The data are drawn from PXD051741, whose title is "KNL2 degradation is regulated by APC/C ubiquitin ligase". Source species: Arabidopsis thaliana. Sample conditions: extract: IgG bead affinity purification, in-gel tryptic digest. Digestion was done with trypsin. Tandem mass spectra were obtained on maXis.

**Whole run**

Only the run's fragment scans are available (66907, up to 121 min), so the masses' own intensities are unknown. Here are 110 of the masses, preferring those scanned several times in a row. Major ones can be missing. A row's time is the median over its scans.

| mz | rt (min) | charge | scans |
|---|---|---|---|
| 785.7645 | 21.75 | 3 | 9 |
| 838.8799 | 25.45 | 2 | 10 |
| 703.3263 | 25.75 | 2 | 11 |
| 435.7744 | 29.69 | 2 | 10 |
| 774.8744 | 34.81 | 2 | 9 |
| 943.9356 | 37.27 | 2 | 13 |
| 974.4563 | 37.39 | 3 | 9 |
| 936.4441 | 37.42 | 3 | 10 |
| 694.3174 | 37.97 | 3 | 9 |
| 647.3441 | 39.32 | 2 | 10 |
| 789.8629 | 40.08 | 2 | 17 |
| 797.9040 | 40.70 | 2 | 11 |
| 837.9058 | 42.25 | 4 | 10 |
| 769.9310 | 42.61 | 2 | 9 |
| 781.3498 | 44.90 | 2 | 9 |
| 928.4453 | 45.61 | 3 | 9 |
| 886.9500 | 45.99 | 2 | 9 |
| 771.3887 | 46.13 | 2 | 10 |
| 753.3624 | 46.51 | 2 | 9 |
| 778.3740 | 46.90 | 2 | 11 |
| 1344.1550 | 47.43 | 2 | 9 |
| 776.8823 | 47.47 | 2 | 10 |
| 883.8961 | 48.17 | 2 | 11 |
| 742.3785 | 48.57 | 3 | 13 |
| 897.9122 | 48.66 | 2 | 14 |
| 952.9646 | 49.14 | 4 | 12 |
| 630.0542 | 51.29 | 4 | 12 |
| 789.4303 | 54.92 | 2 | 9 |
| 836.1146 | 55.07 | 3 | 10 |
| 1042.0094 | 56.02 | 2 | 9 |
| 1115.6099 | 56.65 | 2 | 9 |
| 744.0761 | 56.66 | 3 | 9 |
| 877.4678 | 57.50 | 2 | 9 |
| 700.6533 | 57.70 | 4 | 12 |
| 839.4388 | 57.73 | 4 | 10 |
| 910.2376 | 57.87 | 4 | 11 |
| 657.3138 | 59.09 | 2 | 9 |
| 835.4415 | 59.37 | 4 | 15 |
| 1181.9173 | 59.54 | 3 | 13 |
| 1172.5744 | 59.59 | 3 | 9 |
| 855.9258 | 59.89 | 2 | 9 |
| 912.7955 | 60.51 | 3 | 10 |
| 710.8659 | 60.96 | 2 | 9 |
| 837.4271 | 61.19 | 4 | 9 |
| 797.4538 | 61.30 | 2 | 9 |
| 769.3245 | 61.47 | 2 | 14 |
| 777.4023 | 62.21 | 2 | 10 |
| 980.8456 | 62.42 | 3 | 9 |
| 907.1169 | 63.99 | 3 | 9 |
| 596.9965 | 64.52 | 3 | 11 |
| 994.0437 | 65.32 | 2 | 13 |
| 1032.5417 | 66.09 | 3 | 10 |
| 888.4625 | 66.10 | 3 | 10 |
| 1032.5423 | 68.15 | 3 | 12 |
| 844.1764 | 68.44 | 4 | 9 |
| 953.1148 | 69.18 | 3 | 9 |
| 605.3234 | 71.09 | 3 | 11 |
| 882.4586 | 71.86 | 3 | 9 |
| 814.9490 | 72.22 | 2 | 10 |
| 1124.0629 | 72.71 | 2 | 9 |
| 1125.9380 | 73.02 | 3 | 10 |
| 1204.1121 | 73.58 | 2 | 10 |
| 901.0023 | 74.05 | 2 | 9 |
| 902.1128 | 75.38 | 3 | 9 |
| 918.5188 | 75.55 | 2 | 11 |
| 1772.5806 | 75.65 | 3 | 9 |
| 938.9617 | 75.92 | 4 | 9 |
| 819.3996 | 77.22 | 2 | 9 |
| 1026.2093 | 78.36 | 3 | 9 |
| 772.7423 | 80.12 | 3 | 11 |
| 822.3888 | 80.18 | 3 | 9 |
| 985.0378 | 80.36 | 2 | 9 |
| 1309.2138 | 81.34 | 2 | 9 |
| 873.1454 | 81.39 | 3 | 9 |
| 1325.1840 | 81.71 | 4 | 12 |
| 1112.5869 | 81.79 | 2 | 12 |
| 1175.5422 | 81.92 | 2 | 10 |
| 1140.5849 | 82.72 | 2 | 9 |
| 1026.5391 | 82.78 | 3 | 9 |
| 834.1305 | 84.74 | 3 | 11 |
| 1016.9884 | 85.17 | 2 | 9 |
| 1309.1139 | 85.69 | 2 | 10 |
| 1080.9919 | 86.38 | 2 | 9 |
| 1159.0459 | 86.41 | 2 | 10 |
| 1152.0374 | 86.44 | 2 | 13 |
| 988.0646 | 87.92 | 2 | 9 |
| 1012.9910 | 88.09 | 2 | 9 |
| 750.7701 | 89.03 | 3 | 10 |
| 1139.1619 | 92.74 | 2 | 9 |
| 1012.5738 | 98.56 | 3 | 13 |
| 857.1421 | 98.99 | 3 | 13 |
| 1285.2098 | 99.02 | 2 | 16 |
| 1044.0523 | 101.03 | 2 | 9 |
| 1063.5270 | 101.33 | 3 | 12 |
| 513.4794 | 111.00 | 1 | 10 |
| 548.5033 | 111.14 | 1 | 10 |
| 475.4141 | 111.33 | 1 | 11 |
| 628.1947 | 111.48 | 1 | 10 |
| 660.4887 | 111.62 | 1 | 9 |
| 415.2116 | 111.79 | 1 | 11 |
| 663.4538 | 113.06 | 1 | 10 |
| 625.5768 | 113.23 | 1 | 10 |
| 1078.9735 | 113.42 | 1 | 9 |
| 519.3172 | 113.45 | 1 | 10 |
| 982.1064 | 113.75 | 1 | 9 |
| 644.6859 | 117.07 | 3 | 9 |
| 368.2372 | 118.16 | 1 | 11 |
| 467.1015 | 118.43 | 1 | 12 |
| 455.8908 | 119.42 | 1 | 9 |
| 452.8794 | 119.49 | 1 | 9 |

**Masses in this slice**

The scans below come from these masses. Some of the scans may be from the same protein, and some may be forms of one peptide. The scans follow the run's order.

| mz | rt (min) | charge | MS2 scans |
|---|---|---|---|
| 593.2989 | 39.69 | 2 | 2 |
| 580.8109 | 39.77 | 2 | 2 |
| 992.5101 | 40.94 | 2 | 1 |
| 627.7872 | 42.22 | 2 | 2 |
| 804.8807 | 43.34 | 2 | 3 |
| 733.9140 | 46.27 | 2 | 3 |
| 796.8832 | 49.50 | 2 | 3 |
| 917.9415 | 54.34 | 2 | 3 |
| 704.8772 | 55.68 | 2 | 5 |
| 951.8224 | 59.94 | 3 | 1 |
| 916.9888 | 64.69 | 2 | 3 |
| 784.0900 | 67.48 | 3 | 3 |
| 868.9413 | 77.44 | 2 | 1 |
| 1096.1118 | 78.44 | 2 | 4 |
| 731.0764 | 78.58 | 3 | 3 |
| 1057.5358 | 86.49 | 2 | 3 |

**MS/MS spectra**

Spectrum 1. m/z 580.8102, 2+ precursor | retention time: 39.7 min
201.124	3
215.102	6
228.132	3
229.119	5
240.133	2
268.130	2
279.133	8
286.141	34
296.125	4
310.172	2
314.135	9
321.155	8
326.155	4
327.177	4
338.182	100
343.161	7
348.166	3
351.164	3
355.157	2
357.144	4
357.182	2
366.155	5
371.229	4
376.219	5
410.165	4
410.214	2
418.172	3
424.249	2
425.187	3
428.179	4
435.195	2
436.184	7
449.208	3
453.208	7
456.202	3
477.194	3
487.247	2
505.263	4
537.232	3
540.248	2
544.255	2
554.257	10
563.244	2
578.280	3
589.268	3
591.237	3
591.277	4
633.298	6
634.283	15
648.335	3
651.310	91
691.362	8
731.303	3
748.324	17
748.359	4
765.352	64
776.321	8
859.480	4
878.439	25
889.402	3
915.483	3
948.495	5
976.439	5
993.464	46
Ion assignments: 376.219 (y4), 505.263 (y5 +E), 691.362 (y7 +SV), 229.119 (b2 +DL), 357.182 (b3 +Q), 487.247 (y5-H2O), 915.483 (y9-NH3), 201.124 (a2)
Putative IDs:
1) DLQLSVESAAK | 90%
Source protein: Jasmonoyl--L-amino acid synthetase JAR1 (JAR1, Q9SKE2)

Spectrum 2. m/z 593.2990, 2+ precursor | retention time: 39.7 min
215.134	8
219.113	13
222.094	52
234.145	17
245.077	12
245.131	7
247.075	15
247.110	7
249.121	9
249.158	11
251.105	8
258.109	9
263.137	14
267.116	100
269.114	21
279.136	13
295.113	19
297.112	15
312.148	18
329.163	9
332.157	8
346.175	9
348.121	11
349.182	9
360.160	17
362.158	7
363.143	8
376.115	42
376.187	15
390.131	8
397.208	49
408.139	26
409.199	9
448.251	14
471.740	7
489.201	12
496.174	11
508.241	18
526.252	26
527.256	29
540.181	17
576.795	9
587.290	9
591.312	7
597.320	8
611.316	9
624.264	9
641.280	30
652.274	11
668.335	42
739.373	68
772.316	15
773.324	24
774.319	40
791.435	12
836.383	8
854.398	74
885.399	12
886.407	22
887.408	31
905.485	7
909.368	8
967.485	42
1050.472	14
Ion assignments: 349.182 (y3 +SSR), 448.251 (y4 +V), 611.316 (y5 +Y), 668.335 (y6 +G), 739.373 (y7 +A), 854.398 (y8 +D), 967.485 (y9 +I), 219.113 (b2 +AF), 332.157 (y3-NH3), 836.383 (y8-H2O), 376.187 (internal FID)
Putative IDs:
1) AFIDAGYVSSR | 99%
Source protein: Jasmonoyl--L-amino acid synthetase JAR1 (JAR1, Q9SKE2)

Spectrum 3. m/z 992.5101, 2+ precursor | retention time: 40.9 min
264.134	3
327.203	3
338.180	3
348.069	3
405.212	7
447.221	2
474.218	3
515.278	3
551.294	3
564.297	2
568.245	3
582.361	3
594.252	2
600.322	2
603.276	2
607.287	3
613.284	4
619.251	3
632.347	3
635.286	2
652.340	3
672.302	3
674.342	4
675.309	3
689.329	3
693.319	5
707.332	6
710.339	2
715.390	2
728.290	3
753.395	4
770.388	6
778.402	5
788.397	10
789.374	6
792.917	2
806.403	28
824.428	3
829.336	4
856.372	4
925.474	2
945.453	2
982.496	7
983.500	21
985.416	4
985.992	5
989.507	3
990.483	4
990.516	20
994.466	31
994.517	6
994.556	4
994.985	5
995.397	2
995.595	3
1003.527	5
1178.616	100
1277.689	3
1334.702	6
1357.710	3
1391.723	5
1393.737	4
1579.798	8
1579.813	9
Ion assignments: 338.180 (y2 +YR), 551.294 (y4 +NV), 652.340 (y5 +T), 753.395 (y6 +T), 824.428 (y7 +A), 925.474 (y8 +T), 982.496 (y9 +G), 1178.616 (y11 +PV), 1277.689 (y12 +V), 1334.702 (y13 +G), 1391.723 (y14 +G), 1579.813 (y16 +ST), 405.212 (b3 +QYI), 707.332 (b7), 806.403 (b8 +V), 689.329 (b7-H2O), 788.397 (b8-H2O), 789.374 (b8-NH3), 264.134 (a2), 983.500 (prec-H2O 2+)
Putative IDs:
1) QYISTGGVPVGTATTNVYR | 99%
Source protein: Jasmonoyl--L-amino acid synthetase JAR1 (JAR1, Q9SKE2)

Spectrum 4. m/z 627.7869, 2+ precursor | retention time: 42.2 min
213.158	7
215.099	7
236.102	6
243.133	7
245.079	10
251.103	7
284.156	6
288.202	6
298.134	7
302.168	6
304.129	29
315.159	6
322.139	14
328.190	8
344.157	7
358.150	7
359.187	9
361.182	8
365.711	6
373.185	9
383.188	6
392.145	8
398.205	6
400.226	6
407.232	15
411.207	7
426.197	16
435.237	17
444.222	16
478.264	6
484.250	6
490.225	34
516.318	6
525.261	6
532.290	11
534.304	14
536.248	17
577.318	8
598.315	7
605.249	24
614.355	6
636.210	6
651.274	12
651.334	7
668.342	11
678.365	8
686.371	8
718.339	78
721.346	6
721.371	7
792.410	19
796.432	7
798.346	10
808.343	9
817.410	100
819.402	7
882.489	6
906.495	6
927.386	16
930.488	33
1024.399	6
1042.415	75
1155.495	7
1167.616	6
Ion assignments: 536.248 (y4), 651.274 (y5 +D), 798.346 (y6 +F), 927.386 (y7 +E), 1042.415 (y8 +D), 1155.495 (y9 +I), 213.158 (b2 +VI), 328.190 (b3 +D), 1024.399 (y8-H2O)
Putative IDs:
1) VIDEFDEMTR | 99%
Source protein: Jasmonoyl--L-amino acid synthetase JAR1 (JAR1, Q9SKE2)

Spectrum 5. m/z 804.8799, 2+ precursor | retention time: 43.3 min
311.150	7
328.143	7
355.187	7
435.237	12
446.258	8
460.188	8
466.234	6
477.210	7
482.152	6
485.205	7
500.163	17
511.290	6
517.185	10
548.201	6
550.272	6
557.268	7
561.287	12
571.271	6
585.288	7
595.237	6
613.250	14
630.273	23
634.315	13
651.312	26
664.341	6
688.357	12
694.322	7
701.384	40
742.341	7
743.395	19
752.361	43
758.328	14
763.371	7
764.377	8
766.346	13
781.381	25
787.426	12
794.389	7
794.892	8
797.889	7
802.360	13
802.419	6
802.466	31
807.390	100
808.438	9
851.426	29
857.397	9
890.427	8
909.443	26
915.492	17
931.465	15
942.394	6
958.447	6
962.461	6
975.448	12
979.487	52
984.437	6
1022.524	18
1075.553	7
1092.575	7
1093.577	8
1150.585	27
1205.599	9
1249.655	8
Ion assignments: 435.237 (y3 +LM(ox)R), 550.272 (y4 +D), 651.312 (y5 +T), 752.361 (y6 +T), 851.426 (y7 +V), 979.487 (y8 +Q), 1092.575 (y9 +I), 517.185 (b5), 630.273 (b6 +I), 758.328 (b7 +Q), 857.397 (b8 +V), 958.447 (b9 +T), 688.357 (y6-CH4SO), 787.426 (y7-CH4SO), 915.492 (y8-CH4SO), 962.461 (y8-NH3), 1075.553 (y9-NH3), 500.163 (b5-NH3), 613.250 (b6-NH3), 1093.577 (y9 13C)
Putative IDs:
1) N(deam)GETNIQVTTDLM(ox)R | 95%
Source protein: Amidase domain-containing protein (C24_LOCUS26581, A0A5S9YH71)

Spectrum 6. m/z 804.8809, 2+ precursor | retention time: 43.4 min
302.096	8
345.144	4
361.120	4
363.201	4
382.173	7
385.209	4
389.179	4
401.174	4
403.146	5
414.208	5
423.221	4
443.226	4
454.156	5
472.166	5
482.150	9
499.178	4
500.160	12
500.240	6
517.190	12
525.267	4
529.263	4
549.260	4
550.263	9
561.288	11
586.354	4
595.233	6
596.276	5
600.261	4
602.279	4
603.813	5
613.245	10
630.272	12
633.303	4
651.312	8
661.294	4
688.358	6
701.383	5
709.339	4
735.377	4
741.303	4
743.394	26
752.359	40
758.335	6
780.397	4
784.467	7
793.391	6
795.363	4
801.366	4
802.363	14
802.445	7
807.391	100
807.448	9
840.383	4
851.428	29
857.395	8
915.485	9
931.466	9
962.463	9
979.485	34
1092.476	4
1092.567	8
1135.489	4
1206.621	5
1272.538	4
The same precursor as scan 5 and at about the same time. Shared peaks include that scan's b7, b8, y4, y5, y6, y7, y8 and y9.
Ion assignments: 550.263 (y4), 651.312 (y5 +T), 752.359 (y6 +T), 851.428 (y7 +V), 979.485 (y8 +Q), 1092.567 (y9 +I), 1206.621 (y10 +N), 603.813 (y10 2+), 302.096 (b3 +N(deam)GE), 403.146 (b4 +T), 517.190 (b5 +N), 630.272 (b6 +I), 758.335 (b7 +Q), 857.395 (b8 +V), 633.303 (y5-H2O), 688.358 (y6-CH4SO), 915.485 (y8-CH4SO), 962.463 (y8-NH3), 499.178 (b5-H2O), 500.160 (b5-NH3), 613.245 (b6-NH3), 741.303 (b7-NH3), 840.383 (b8-NH3), 602.279 (a6)
Putative IDs:
1) N(deam)GETNIQVTTDLM(ox)R | 95%
Source protein: Amidase domain-containing protein (C24_LOCUS26581, A0A5S9YH71)

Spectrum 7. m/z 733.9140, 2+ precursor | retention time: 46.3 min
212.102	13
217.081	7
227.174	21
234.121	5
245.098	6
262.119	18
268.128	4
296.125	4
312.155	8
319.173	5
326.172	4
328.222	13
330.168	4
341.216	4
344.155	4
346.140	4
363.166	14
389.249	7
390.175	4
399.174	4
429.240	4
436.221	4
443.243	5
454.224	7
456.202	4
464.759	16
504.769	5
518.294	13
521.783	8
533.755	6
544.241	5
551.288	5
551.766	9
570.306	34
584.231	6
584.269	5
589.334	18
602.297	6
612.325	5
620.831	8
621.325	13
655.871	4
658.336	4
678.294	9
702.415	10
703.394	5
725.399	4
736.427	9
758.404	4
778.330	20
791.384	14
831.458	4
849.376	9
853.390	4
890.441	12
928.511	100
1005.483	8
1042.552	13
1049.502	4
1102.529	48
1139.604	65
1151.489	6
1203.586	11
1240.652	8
Ion assignments: 389.249 (y3 +TIR), 518.294 (y4 +E), 589.334 (y5 +A), 702.415 (y6 +L), 831.458 (y7 +E), 928.511 (y8 +P), 464.759 (y8 2+), 1042.552 (y9 +N), 521.783 (y9 2+), 1139.604 (y10 +P), 570.306 (y10 2+), 1240.652 (y11 +T), 620.831 (y11 2+), 227.174 (b2 +LL), 328.222 (b3 +T), 725.399 (prec-NH3 2+), 212.102 (internal PN)
Putative IDs:
1) LLTPNPELAETIR | 99%
Source protein: Jasmonoyl--L-amino acid synthetase JAR1 (JAR1, Q9SKE2)

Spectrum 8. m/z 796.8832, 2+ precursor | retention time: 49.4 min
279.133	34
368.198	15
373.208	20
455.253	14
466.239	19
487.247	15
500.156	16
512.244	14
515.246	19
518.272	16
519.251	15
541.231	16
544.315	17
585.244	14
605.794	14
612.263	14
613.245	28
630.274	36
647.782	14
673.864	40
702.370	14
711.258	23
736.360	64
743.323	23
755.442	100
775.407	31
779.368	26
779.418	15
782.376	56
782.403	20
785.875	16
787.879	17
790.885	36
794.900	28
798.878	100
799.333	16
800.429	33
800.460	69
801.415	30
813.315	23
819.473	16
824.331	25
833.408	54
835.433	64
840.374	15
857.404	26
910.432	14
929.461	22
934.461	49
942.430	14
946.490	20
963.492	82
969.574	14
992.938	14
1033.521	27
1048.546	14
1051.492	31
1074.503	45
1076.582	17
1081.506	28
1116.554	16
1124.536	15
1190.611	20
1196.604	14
Against scan 5, this peptide measures about 15.99 Da lighter. The peaks in common include scan 5's b6 and b8. Shifted by that mass: that scan's y6 to 736.360, y7 to 835.433, y8 to 963.492, y9 to 1076.582.
Ion assignments: 736.360 (y6), 835.433 (y7 +V), 963.492 (y8 +Q), 1076.582 (y9 +I), 1190.611 (y10 +N), 630.274 (b6), 857.404 (b8 +QV), 500.156 (b5-NH3), 612.263 (b6-H2O), 613.245 (b6-NH3), 840.374 (b8-NH3), 787.879 (prec-H2O 2+)
Putative IDs:
1) N(deam)GETNIQVTTDLMR | 85%
Source protein: Amidase domain-containing protein (C24_LOCUS26581, A0A5S9YH71)

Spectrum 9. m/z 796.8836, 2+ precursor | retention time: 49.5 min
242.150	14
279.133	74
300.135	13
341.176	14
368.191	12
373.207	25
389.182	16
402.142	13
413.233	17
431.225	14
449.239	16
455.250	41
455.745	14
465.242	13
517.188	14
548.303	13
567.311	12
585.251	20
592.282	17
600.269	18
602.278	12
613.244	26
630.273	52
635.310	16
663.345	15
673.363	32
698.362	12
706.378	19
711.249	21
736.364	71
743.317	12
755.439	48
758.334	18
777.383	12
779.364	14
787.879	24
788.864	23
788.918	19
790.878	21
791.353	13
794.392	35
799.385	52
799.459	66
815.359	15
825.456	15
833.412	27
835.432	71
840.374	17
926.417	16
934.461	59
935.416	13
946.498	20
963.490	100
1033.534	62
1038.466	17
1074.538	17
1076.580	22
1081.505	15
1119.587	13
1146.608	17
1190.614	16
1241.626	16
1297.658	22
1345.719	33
The same precursor as scan 8 and at about the same time. Shared peaks include that scan's b6, y6, y7, y8, y9 and y10.
Ion assignments: 635.310 (y5), 736.364 (y6 +T), 835.432 (y7 +V), 963.490 (y8 +Q), 1076.580 (y9 +I), 1190.614 (y10 +N), 517.188 (b5), 630.273 (b6 +I), 758.334 (b7 +Q), 613.244 (b6-NH3), 840.374 (b8-NH3), 602.278 (a6), 787.879 (prec-H2O 2+)
Putative IDs:
1) N(deam)GETNIQVTTDLMR | 85%
Source protein: Amidase domain-containing protein (C24_LOCUS26581, A0A5S9YH71)

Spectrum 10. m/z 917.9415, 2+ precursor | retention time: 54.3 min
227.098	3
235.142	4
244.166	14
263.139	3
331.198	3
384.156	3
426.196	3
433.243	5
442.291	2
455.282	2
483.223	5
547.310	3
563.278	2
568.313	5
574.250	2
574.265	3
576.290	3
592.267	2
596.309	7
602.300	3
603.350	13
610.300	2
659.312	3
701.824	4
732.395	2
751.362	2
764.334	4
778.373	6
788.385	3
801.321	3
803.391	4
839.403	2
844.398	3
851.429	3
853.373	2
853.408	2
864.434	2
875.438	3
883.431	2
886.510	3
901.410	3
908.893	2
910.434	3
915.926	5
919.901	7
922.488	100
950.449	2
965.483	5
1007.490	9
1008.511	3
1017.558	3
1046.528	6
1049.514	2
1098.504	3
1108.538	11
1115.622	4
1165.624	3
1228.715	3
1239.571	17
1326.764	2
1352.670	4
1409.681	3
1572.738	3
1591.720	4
Ion assignments: 244.166 (y2 +PK), 603.350 (y5 +PYV), 732.395 (y6 +E), 950.449 (y8 +SM), 1007.490 (y9 +G), 1108.538 (y10 +T), 1239.571 (y11 +M), 1352.670 (y12 +I), 1409.681 (y13 +G), 1572.738 (y14 +Y), 263.139 (b2 +YV), 426.196 (b3 +Y), 483.223 (b4 +G), 596.309 (b5 +I), 1591.720 (b14), 778.373 (y14-NH3 2+), 235.142 (a2), 568.313 (a5), 433.243 (internal VYGI)
Putative IDs:
1) YVYGIMTGSMEPYVPK | 99%
Source protein: Jasmonoyl--L-amino acid synthetase JAR1 (JAR1, Q9SKE2)

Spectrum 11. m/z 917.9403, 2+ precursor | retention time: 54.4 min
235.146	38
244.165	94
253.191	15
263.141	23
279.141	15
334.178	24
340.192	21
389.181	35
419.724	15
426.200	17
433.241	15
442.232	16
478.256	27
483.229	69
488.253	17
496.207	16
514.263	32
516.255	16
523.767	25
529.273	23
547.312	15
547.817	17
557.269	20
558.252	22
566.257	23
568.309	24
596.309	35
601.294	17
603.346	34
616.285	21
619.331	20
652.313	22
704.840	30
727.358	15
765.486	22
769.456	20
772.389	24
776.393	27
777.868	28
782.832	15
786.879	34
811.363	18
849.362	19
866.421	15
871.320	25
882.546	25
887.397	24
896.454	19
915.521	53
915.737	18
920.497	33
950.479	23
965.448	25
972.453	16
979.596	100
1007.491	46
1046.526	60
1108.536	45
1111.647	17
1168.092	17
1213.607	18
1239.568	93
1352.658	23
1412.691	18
Same precursor as scan 10 and at about the same time. Recurring here: scan 10's b4, b5, y2, y5, y9, y10, y11 and y12.
Ion assignments: 244.165 (y2 +PK), 603.346 (y5 +PYV), 950.479 (y8 +SME), 1007.491 (y9 +G), 1108.536 (y10 +T), 1239.568 (y11 +M), 1352.658 (y12 +I), 786.879 (y14 2+ +YG), 263.141 (b2 +YV), 426.200 (b3 +Y), 483.229 (b4 +G), 596.309 (b5 +I), 727.358 (b6 +M), 972.453 (b9 +TGS), 777.868 (y14-H2O 2+), 235.146 (a2), 334.178 (internal YGI)
Putative IDs:
1) YVYGIMTGSMEPYVPK | 99%
Source protein: Jasmonoyl--L-amino acid synthetase JAR1 (JAR1, Q9SKE2)

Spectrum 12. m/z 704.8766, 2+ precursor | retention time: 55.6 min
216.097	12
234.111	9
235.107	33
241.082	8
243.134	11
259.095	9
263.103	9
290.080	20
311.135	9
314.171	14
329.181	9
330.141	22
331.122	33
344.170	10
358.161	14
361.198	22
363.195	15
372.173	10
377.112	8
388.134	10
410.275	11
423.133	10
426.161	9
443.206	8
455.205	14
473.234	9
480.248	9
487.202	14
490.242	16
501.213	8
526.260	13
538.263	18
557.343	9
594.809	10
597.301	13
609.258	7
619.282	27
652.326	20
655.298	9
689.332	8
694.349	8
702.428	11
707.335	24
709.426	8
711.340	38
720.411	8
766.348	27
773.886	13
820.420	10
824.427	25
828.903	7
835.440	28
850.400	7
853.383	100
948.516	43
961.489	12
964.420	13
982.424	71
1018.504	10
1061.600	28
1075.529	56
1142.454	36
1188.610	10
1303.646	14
Ion assignments: 234.111 (y2 +TN), 410.275 (b4), 557.343 (b5 +F), 720.411 (b6 +Y), 835.440 (b7 +D), 948.516 (b8 +I), 1061.600 (b9 +L), 216.097 (y2-H2O), 330.141 (y3-H2O), 331.122 (y3-NH3)
Putative IDs:
1) KPAIFYDILNTN | 99%
Source protein: Amidase domain-containing protein (C24_LOCUS26581, A0A5S9YH71)

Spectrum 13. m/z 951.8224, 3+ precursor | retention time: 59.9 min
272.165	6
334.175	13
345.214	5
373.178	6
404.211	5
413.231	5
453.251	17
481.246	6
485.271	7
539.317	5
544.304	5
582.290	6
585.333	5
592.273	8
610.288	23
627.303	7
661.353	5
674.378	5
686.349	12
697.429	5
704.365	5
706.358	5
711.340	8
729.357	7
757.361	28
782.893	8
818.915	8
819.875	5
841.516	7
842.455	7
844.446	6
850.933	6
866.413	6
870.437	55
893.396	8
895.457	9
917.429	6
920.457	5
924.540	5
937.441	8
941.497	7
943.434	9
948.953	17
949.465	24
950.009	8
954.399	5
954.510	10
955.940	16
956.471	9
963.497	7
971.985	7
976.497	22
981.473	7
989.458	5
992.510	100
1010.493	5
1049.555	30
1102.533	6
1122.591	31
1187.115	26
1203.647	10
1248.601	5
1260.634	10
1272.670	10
Ion assignments: 841.516 (y8), 850.933 (y16 2+), 992.510 (y19 2+ +PVS), 1122.591 (y21 2+ +FL), 1187.115 (y22 2+ +E), 1260.634 (y23 2+ +F), 334.175 (b3 +LGY), 481.246 (b4 +F), 610.288 (b5 +E), 757.361 (b6 +F), 870.437 (b7 +L), 592.273 (b5-H2O), 949.465 (b8-H2O), 453.251 (a4), 582.290 (a5), 729.357 (a6)
Putative IDs:
1) LGYFEFLPVSETGEGEEKPVGLTQVK | 90%
Source protein: Jasmonoyl--L-amino acid synthetase JAR1 (JAR1, Q9SKE2)

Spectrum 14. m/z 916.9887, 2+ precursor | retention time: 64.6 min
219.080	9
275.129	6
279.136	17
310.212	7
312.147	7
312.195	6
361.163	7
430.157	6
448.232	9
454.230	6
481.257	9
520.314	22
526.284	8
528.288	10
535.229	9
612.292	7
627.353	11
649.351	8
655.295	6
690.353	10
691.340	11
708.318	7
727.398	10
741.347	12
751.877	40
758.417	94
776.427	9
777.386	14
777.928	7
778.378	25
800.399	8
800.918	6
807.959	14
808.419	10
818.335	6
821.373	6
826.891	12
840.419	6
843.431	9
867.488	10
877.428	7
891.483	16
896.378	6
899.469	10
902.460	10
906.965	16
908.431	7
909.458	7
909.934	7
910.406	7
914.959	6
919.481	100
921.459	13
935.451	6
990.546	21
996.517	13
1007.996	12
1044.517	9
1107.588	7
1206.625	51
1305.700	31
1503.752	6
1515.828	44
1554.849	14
Ion assignments: 520.314 (y4), 649.351 (y5 +E), 891.483 (y7 +EL), 990.546 (y8 +V), 1206.625 (y10 +TD), 1305.700 (y11 +V), 1515.828 (y13 +PL), 758.417 (y13 2+), 807.959 (y14 2+ +V), 219.080 (b2 +SM), 528.288 (b5 +VPL), 627.353 (b6 +V), 843.431 (b8 +TD), 310.212 (internal VPL), 526.284 (internal PLVTD)
Putative IDs:
1) SMVPLVTDVELEPYIK | 99%
Source protein: Jasmonoyl--L-amino acid synthetase JAR1 (JAR1, Q9SKE2)

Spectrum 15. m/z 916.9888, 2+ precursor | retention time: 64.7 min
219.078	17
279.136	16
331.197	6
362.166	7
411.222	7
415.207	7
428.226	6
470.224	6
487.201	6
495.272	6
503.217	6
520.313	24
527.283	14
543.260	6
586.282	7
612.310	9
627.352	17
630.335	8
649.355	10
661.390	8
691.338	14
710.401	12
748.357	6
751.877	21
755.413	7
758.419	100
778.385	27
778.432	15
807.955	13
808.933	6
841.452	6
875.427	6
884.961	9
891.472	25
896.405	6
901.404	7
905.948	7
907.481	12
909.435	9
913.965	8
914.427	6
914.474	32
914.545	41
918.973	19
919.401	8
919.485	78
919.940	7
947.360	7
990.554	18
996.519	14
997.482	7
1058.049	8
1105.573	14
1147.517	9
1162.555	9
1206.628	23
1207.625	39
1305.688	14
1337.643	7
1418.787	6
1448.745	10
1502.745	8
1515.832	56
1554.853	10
The same precursor as scan 14 and at about the same time. Shared peaks include that scan's y5, y7, y8, y10, y11, y13, y13 2+ and y14 2+.
Ion assignments: 520.313 (y4), 649.355 (y5 +E), 891.472 (y7 +EL), 990.554 (y8 +V), 1105.573 (y9 +D), 1206.628 (y10 +T), 1305.688 (y11 +V), 1418.787 (y12 +L), 1515.832 (y13 +P), 758.419 (y13 2+), 807.955 (y14 2+ +V), 219.078 (b2 +SM), 415.207 (b4 +VP), 627.352 (b6 +LV), 710.401 (b7-H2O)
Putative IDs:
1) SMVPLVTDVELEPYIK | 99%
Source protein: Jasmonoyl--L-amino acid synthetase JAR1 (JAR1, Q9SKE2)

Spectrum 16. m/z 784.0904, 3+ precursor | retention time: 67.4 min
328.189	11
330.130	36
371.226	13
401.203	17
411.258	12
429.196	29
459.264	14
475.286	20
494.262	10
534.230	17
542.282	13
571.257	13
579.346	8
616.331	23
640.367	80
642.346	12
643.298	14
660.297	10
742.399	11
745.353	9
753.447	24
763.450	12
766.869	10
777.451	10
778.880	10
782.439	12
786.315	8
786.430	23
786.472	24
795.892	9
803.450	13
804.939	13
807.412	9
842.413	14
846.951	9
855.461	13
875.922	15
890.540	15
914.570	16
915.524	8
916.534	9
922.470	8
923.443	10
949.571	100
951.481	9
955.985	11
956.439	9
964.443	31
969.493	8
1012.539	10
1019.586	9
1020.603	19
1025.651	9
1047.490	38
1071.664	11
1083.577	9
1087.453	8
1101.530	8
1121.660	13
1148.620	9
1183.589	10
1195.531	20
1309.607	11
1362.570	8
Ion assignments: 640.367 (y6), 753.447 (y7 +I), 949.571 (y9 +PV), 475.286 (y9 2+), 1020.603 (y10 +A), 1121.660 (y11 +T), 804.939 (y16 2+), 855.461 (y17 2+ +T), 330.130 (b3 +DVD), 429.196 (b4 +V), 542.282 (b5 +I), 742.399 (b7 +VT), 846.951 (y17-NH3 2+), 401.203 (a4), 328.189 (internal DVI), 411.258 (internal IVTP), 494.262 (internal PPDAL)
Putative IDs:
1) DVDVIVTPTTGMTAPVIPPDALK | 90%
Source protein: Amidase domain-containing protein (C24_LOCUS26581, A0A5S9YH71)

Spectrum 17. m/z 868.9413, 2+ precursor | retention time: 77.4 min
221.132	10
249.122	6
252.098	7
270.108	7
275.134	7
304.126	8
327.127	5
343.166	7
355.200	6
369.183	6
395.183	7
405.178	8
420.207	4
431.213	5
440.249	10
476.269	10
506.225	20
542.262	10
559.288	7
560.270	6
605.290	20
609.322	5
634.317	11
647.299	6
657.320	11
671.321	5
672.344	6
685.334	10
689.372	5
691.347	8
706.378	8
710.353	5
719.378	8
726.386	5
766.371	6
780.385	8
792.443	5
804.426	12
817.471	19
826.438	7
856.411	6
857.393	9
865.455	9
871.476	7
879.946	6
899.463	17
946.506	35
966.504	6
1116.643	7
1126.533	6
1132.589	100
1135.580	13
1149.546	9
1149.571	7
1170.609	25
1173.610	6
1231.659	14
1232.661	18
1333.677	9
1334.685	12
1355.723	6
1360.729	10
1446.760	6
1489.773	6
Ion assignments: 476.269 (y4), 817.471 (y7 +EIV), 946.506 (y8 +E), 1132.589 (y9 +W), 1231.659 (y10 +V), 249.122 (b2 +TF), 506.225 (b4 +EQ), 605.290 (b5 +V), 221.132 (a2), 405.178 (internal FEQ), 1232.661 (y10 13C)
Putative IDs:
1) TFEQVWEEIVTDIK | 90%
Source protein: Jasmonoyl--L-amino acid synthetase JAR1 (JAR1, Q9SKE2)

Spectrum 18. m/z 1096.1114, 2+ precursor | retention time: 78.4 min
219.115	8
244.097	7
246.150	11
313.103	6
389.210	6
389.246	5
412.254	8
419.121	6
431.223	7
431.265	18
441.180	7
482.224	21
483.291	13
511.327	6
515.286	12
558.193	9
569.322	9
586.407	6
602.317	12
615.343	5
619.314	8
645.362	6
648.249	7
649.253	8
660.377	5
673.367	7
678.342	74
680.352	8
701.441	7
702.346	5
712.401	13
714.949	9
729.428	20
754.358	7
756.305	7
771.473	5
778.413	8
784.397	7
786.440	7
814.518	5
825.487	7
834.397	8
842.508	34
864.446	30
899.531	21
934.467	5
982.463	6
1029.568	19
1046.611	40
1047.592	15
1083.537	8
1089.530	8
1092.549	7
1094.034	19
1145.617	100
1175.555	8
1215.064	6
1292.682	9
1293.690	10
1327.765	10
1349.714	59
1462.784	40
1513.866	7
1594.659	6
Ion assignments: 482.224 (y4), 678.342 (y6 +PV), 864.446 (y8 +SV), 1145.617 (y11 +PAI), 1292.682 (y12 +F), 1349.714 (y13 +G), 1462.784 (y14 +L), 431.265 (b4), 729.428 (b7 +ANL), 842.508 (b8 +L), 899.531 (b9 +G), 1046.611 (b10 +F), 1327.765 (b13 +PAI), 1513.866 (b15 +SV), 712.401 (b7-NH3), 825.487 (b8-NH3), 1029.568 (b10-NH3), 814.518 (a8), 412.254 (internal ANLL), 1293.690 (y12 13C)
Putative IDs:
1) FVLAANLLGFPAISVPVGYDK | 90%
Source protein: Amidase domain-containing protein (C24_LOCUS26581, A0A5S9YH71)

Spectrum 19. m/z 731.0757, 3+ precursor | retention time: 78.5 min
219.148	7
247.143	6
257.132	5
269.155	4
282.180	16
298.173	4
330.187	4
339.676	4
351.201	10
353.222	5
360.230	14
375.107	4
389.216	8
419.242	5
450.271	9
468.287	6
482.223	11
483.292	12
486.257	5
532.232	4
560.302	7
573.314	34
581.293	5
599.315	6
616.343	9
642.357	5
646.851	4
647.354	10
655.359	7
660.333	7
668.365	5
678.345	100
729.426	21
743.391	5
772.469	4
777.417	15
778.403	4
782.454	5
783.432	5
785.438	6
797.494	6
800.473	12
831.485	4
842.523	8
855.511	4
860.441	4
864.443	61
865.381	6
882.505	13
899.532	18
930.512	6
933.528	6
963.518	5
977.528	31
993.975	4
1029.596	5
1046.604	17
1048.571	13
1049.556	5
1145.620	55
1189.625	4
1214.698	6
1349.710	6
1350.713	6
The same neutral mass as scan 18, in a different charge state and at about the same time. The peaks in common include scan 18's b8, b9, b10, y4, y6, y8, y11 and y13.
Ion assignments: 482.223 (y4), 581.293 (y5 +V), 678.345 (y6 +P), 339.676 (y6 2+), 777.417 (y7 +V), 389.216 (y7 2+), 864.443 (y8 +S), 977.528 (y9 +I), 1048.571 (y10 +A), 1145.620 (y11 +P), 573.314 (y11 2+), 646.851 (y12 2+ +F), 1349.710 (y13 +G), 247.143 (b2 +FV), 360.230 (b3 +L), 616.343 (b6 +AAN), 729.426 (b7 +L), 842.523 (b8 +L), 899.532 (b9 +G), 1046.604 (b10 +F), 1214.698 (b12 +PA), 660.333 (y6-H2O), 599.315 (b6-NH3), 882.505 (b9-NH3), 1029.596 (b10-NH3), 219.148 (a2), 282.180 (internal PAI), 1350.713 (y13 13C)
Putative IDs:
1) FVLAANLLGFPAISVPVGYDK | 99%
Source protein: Amidase domain-containing protein (C24_LOCUS26581, A0A5S9YH71)

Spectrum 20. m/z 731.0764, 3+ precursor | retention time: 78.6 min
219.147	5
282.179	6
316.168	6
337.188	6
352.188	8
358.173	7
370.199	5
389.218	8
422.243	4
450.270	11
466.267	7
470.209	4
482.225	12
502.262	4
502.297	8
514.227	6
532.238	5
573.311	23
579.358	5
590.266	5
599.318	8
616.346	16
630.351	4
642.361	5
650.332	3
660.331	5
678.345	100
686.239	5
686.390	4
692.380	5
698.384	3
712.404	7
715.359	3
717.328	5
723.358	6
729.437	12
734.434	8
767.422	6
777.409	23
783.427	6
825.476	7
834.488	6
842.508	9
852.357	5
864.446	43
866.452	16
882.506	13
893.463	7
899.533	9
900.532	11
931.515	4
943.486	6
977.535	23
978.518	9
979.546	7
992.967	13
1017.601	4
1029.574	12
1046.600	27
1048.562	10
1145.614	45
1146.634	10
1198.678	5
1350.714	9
Same neutral mass as scan 18, in a different charge state and at about the same time. Shared peaks include scan 18's b7, b8, b9, b10, y4, y6, y8 and y11.
Ion assignments: 482.225 (y4), 678.345 (y6 +PV), 777.409 (y7 +V), 389.218 (y7 2+), 864.446 (y8 +S), 977.535 (y9 +I), 1048.562 (y10 +A), 1145.614 (y11 +P), 573.311 (y11 2+), 502.297 (b5), 616.346 (b6 +N), 729.437 (b7 +L), 842.508 (b8 +L), 899.533 (b9 +G), 1046.600 (b10 +F), 660.331 (y6-H2O), 599.318 (b6-NH3), 712.404 (b7-NH3), 825.476 (b8-NH3), 882.506 (b9-NH3), 1029.574 (b10-NH3), 219.147 (a2), 282.179 (internal PAI), 532.238 (internal PVGYD)
Putative IDs:
1) FVLAANLLGFPAISVPVGYDK | 99%
Source protein: Amidase domain-containing protein (C24_LOCUS26581, A0A5S9YH71)

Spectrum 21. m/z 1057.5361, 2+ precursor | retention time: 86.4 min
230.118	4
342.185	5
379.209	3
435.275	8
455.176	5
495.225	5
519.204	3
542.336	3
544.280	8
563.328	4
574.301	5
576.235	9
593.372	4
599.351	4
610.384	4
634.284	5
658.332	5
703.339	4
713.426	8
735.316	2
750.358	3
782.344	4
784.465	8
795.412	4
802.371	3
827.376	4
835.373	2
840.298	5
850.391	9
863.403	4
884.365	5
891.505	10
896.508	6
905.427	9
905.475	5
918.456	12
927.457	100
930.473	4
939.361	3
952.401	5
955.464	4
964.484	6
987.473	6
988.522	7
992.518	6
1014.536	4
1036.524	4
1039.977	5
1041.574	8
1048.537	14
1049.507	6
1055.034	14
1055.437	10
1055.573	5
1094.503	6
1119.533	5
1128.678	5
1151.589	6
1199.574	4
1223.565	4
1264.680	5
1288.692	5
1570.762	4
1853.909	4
Ion assignments: 435.275 (y3 +LFR), 563.328 (y4 +Q), 891.505 (y7 +NTL), 1151.589 (y9 +ME), 1264.680 (y10 +L), 1853.909 (y15), 927.457 (y15 2+), 850.391 (b7), 1223.565 (b10 +LME), 918.456 (y15-H2O 2+), 703.339 (b6-H2O), 1048.537 (prec-H2O 2+)
Putative IDs:
1) FIPFTDELMENTLQLFR | 90%
Source protein: Jasmonoyl--L-amino acid synthetase JAR1 (JAR1, Q9SKE2)

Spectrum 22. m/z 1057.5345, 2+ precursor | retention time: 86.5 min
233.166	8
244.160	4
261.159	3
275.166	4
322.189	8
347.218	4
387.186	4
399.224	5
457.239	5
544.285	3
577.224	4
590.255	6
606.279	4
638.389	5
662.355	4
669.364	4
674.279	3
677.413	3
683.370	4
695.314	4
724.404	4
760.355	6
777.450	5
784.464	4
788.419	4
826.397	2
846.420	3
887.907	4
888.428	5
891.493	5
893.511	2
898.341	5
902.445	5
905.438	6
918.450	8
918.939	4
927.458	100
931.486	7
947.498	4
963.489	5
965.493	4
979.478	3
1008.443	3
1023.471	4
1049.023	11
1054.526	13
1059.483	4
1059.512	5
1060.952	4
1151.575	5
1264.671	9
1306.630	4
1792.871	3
Same precursor as scan 21 and at about the same time. Shared peaks include that scan's y7, y9, y10 and y15 2+.
Ion assignments: 322.189 (y2 +FR), 777.450 (y6), 891.493 (y7 +N), 1151.575 (y9 +ME), 1264.671 (y10 +L), 927.458 (y15 2+), 261.159 (b2 +FI), 963.489 (b8), 1792.871 (b15), 918.450 (y15-H2O 2+), 918.939 (y15-NH3 2+), 233.166 (a2), 1049.023 (prec-NH3 2+), 457.239 (internal NTLQ)
Putative IDs:
1) FIPFTDELMENTLQLFR | 90%
Source protein: Jasmonoyl--L-amino acid synthetase JAR1 (JAR1, Q9SKE2)

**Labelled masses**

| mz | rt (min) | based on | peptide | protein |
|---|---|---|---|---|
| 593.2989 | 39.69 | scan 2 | AFIDAGYVSSR | JAR1 |
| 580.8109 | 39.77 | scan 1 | DLQLSVESAAK | JAR1 |
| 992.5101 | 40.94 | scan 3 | QYISTGGVPVGTATTNVYR | JAR1 |
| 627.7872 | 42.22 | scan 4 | VIDEFDEMTR | JAR1 |
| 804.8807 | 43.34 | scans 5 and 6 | N(deam)GETNIQVTTDLM(ox)R | Amidase domain-containing protein (A0A5S9YH71) |
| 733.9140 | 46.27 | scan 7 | LLTPNPELAETIR | JAR1 |
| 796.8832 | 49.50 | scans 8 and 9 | N(deam)GETNIQVTTDLMR | Amidase domain-containing protein (A0A5S9YH71) |
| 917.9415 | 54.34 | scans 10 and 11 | YVYGIMTGSMEPYVPK | JAR1 |
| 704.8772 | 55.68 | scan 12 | KPAIFYDILNTN | Amidase domain-containing protein (A0A5S9YH71) |
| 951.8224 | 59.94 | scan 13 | LGYFEFLPVSETGEGEEKPVGLTQVK | JAR1 |
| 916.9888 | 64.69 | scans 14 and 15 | SMVPLVTDVELEPYIK | JAR1 |
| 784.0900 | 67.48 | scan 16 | DVDVIVTPTTGMTAPVIPPDALK | Amidase domain-containing protein (A0A5S9YH71) |
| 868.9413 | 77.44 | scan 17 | TFEQVWEEIVTDIK | JAR1 |
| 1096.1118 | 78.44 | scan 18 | FVLAANLLGFPAISVPVGYDK | Amidase domain-containing protein (A0A5S9YH71) |
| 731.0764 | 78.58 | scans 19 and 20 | FVLAANLLGFPAISVPVGYDK | Amidase domain-containing protein (A0A5S9YH71) |
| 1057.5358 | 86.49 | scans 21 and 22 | FIPFTDELMENTLQLFR | JAR1 |

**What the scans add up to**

- Scans 1, 2, 3, 4, 7, 10, 11, 13, 14, 15, 17, 21 and 22: 10 peptides of Jasmonoyl--L-amino acid synthetase JAR1 (JAR1, Q9SKE2). These scans cover residues 13-22, 63-78, 110-126, 153-171, 233-246, 266-278, 300-315, 358-383, 440-450 and 500-510 of its 575 residues.
- Scans 5, 6, 8, 9, 12, 16, 18, 19 and 20: 4 peptides of Amidase domain-containing protein (C24_LOCUS26581, A0A5S9YH71). These scans cover residues 547-604 and 639-650 of its 650 residues.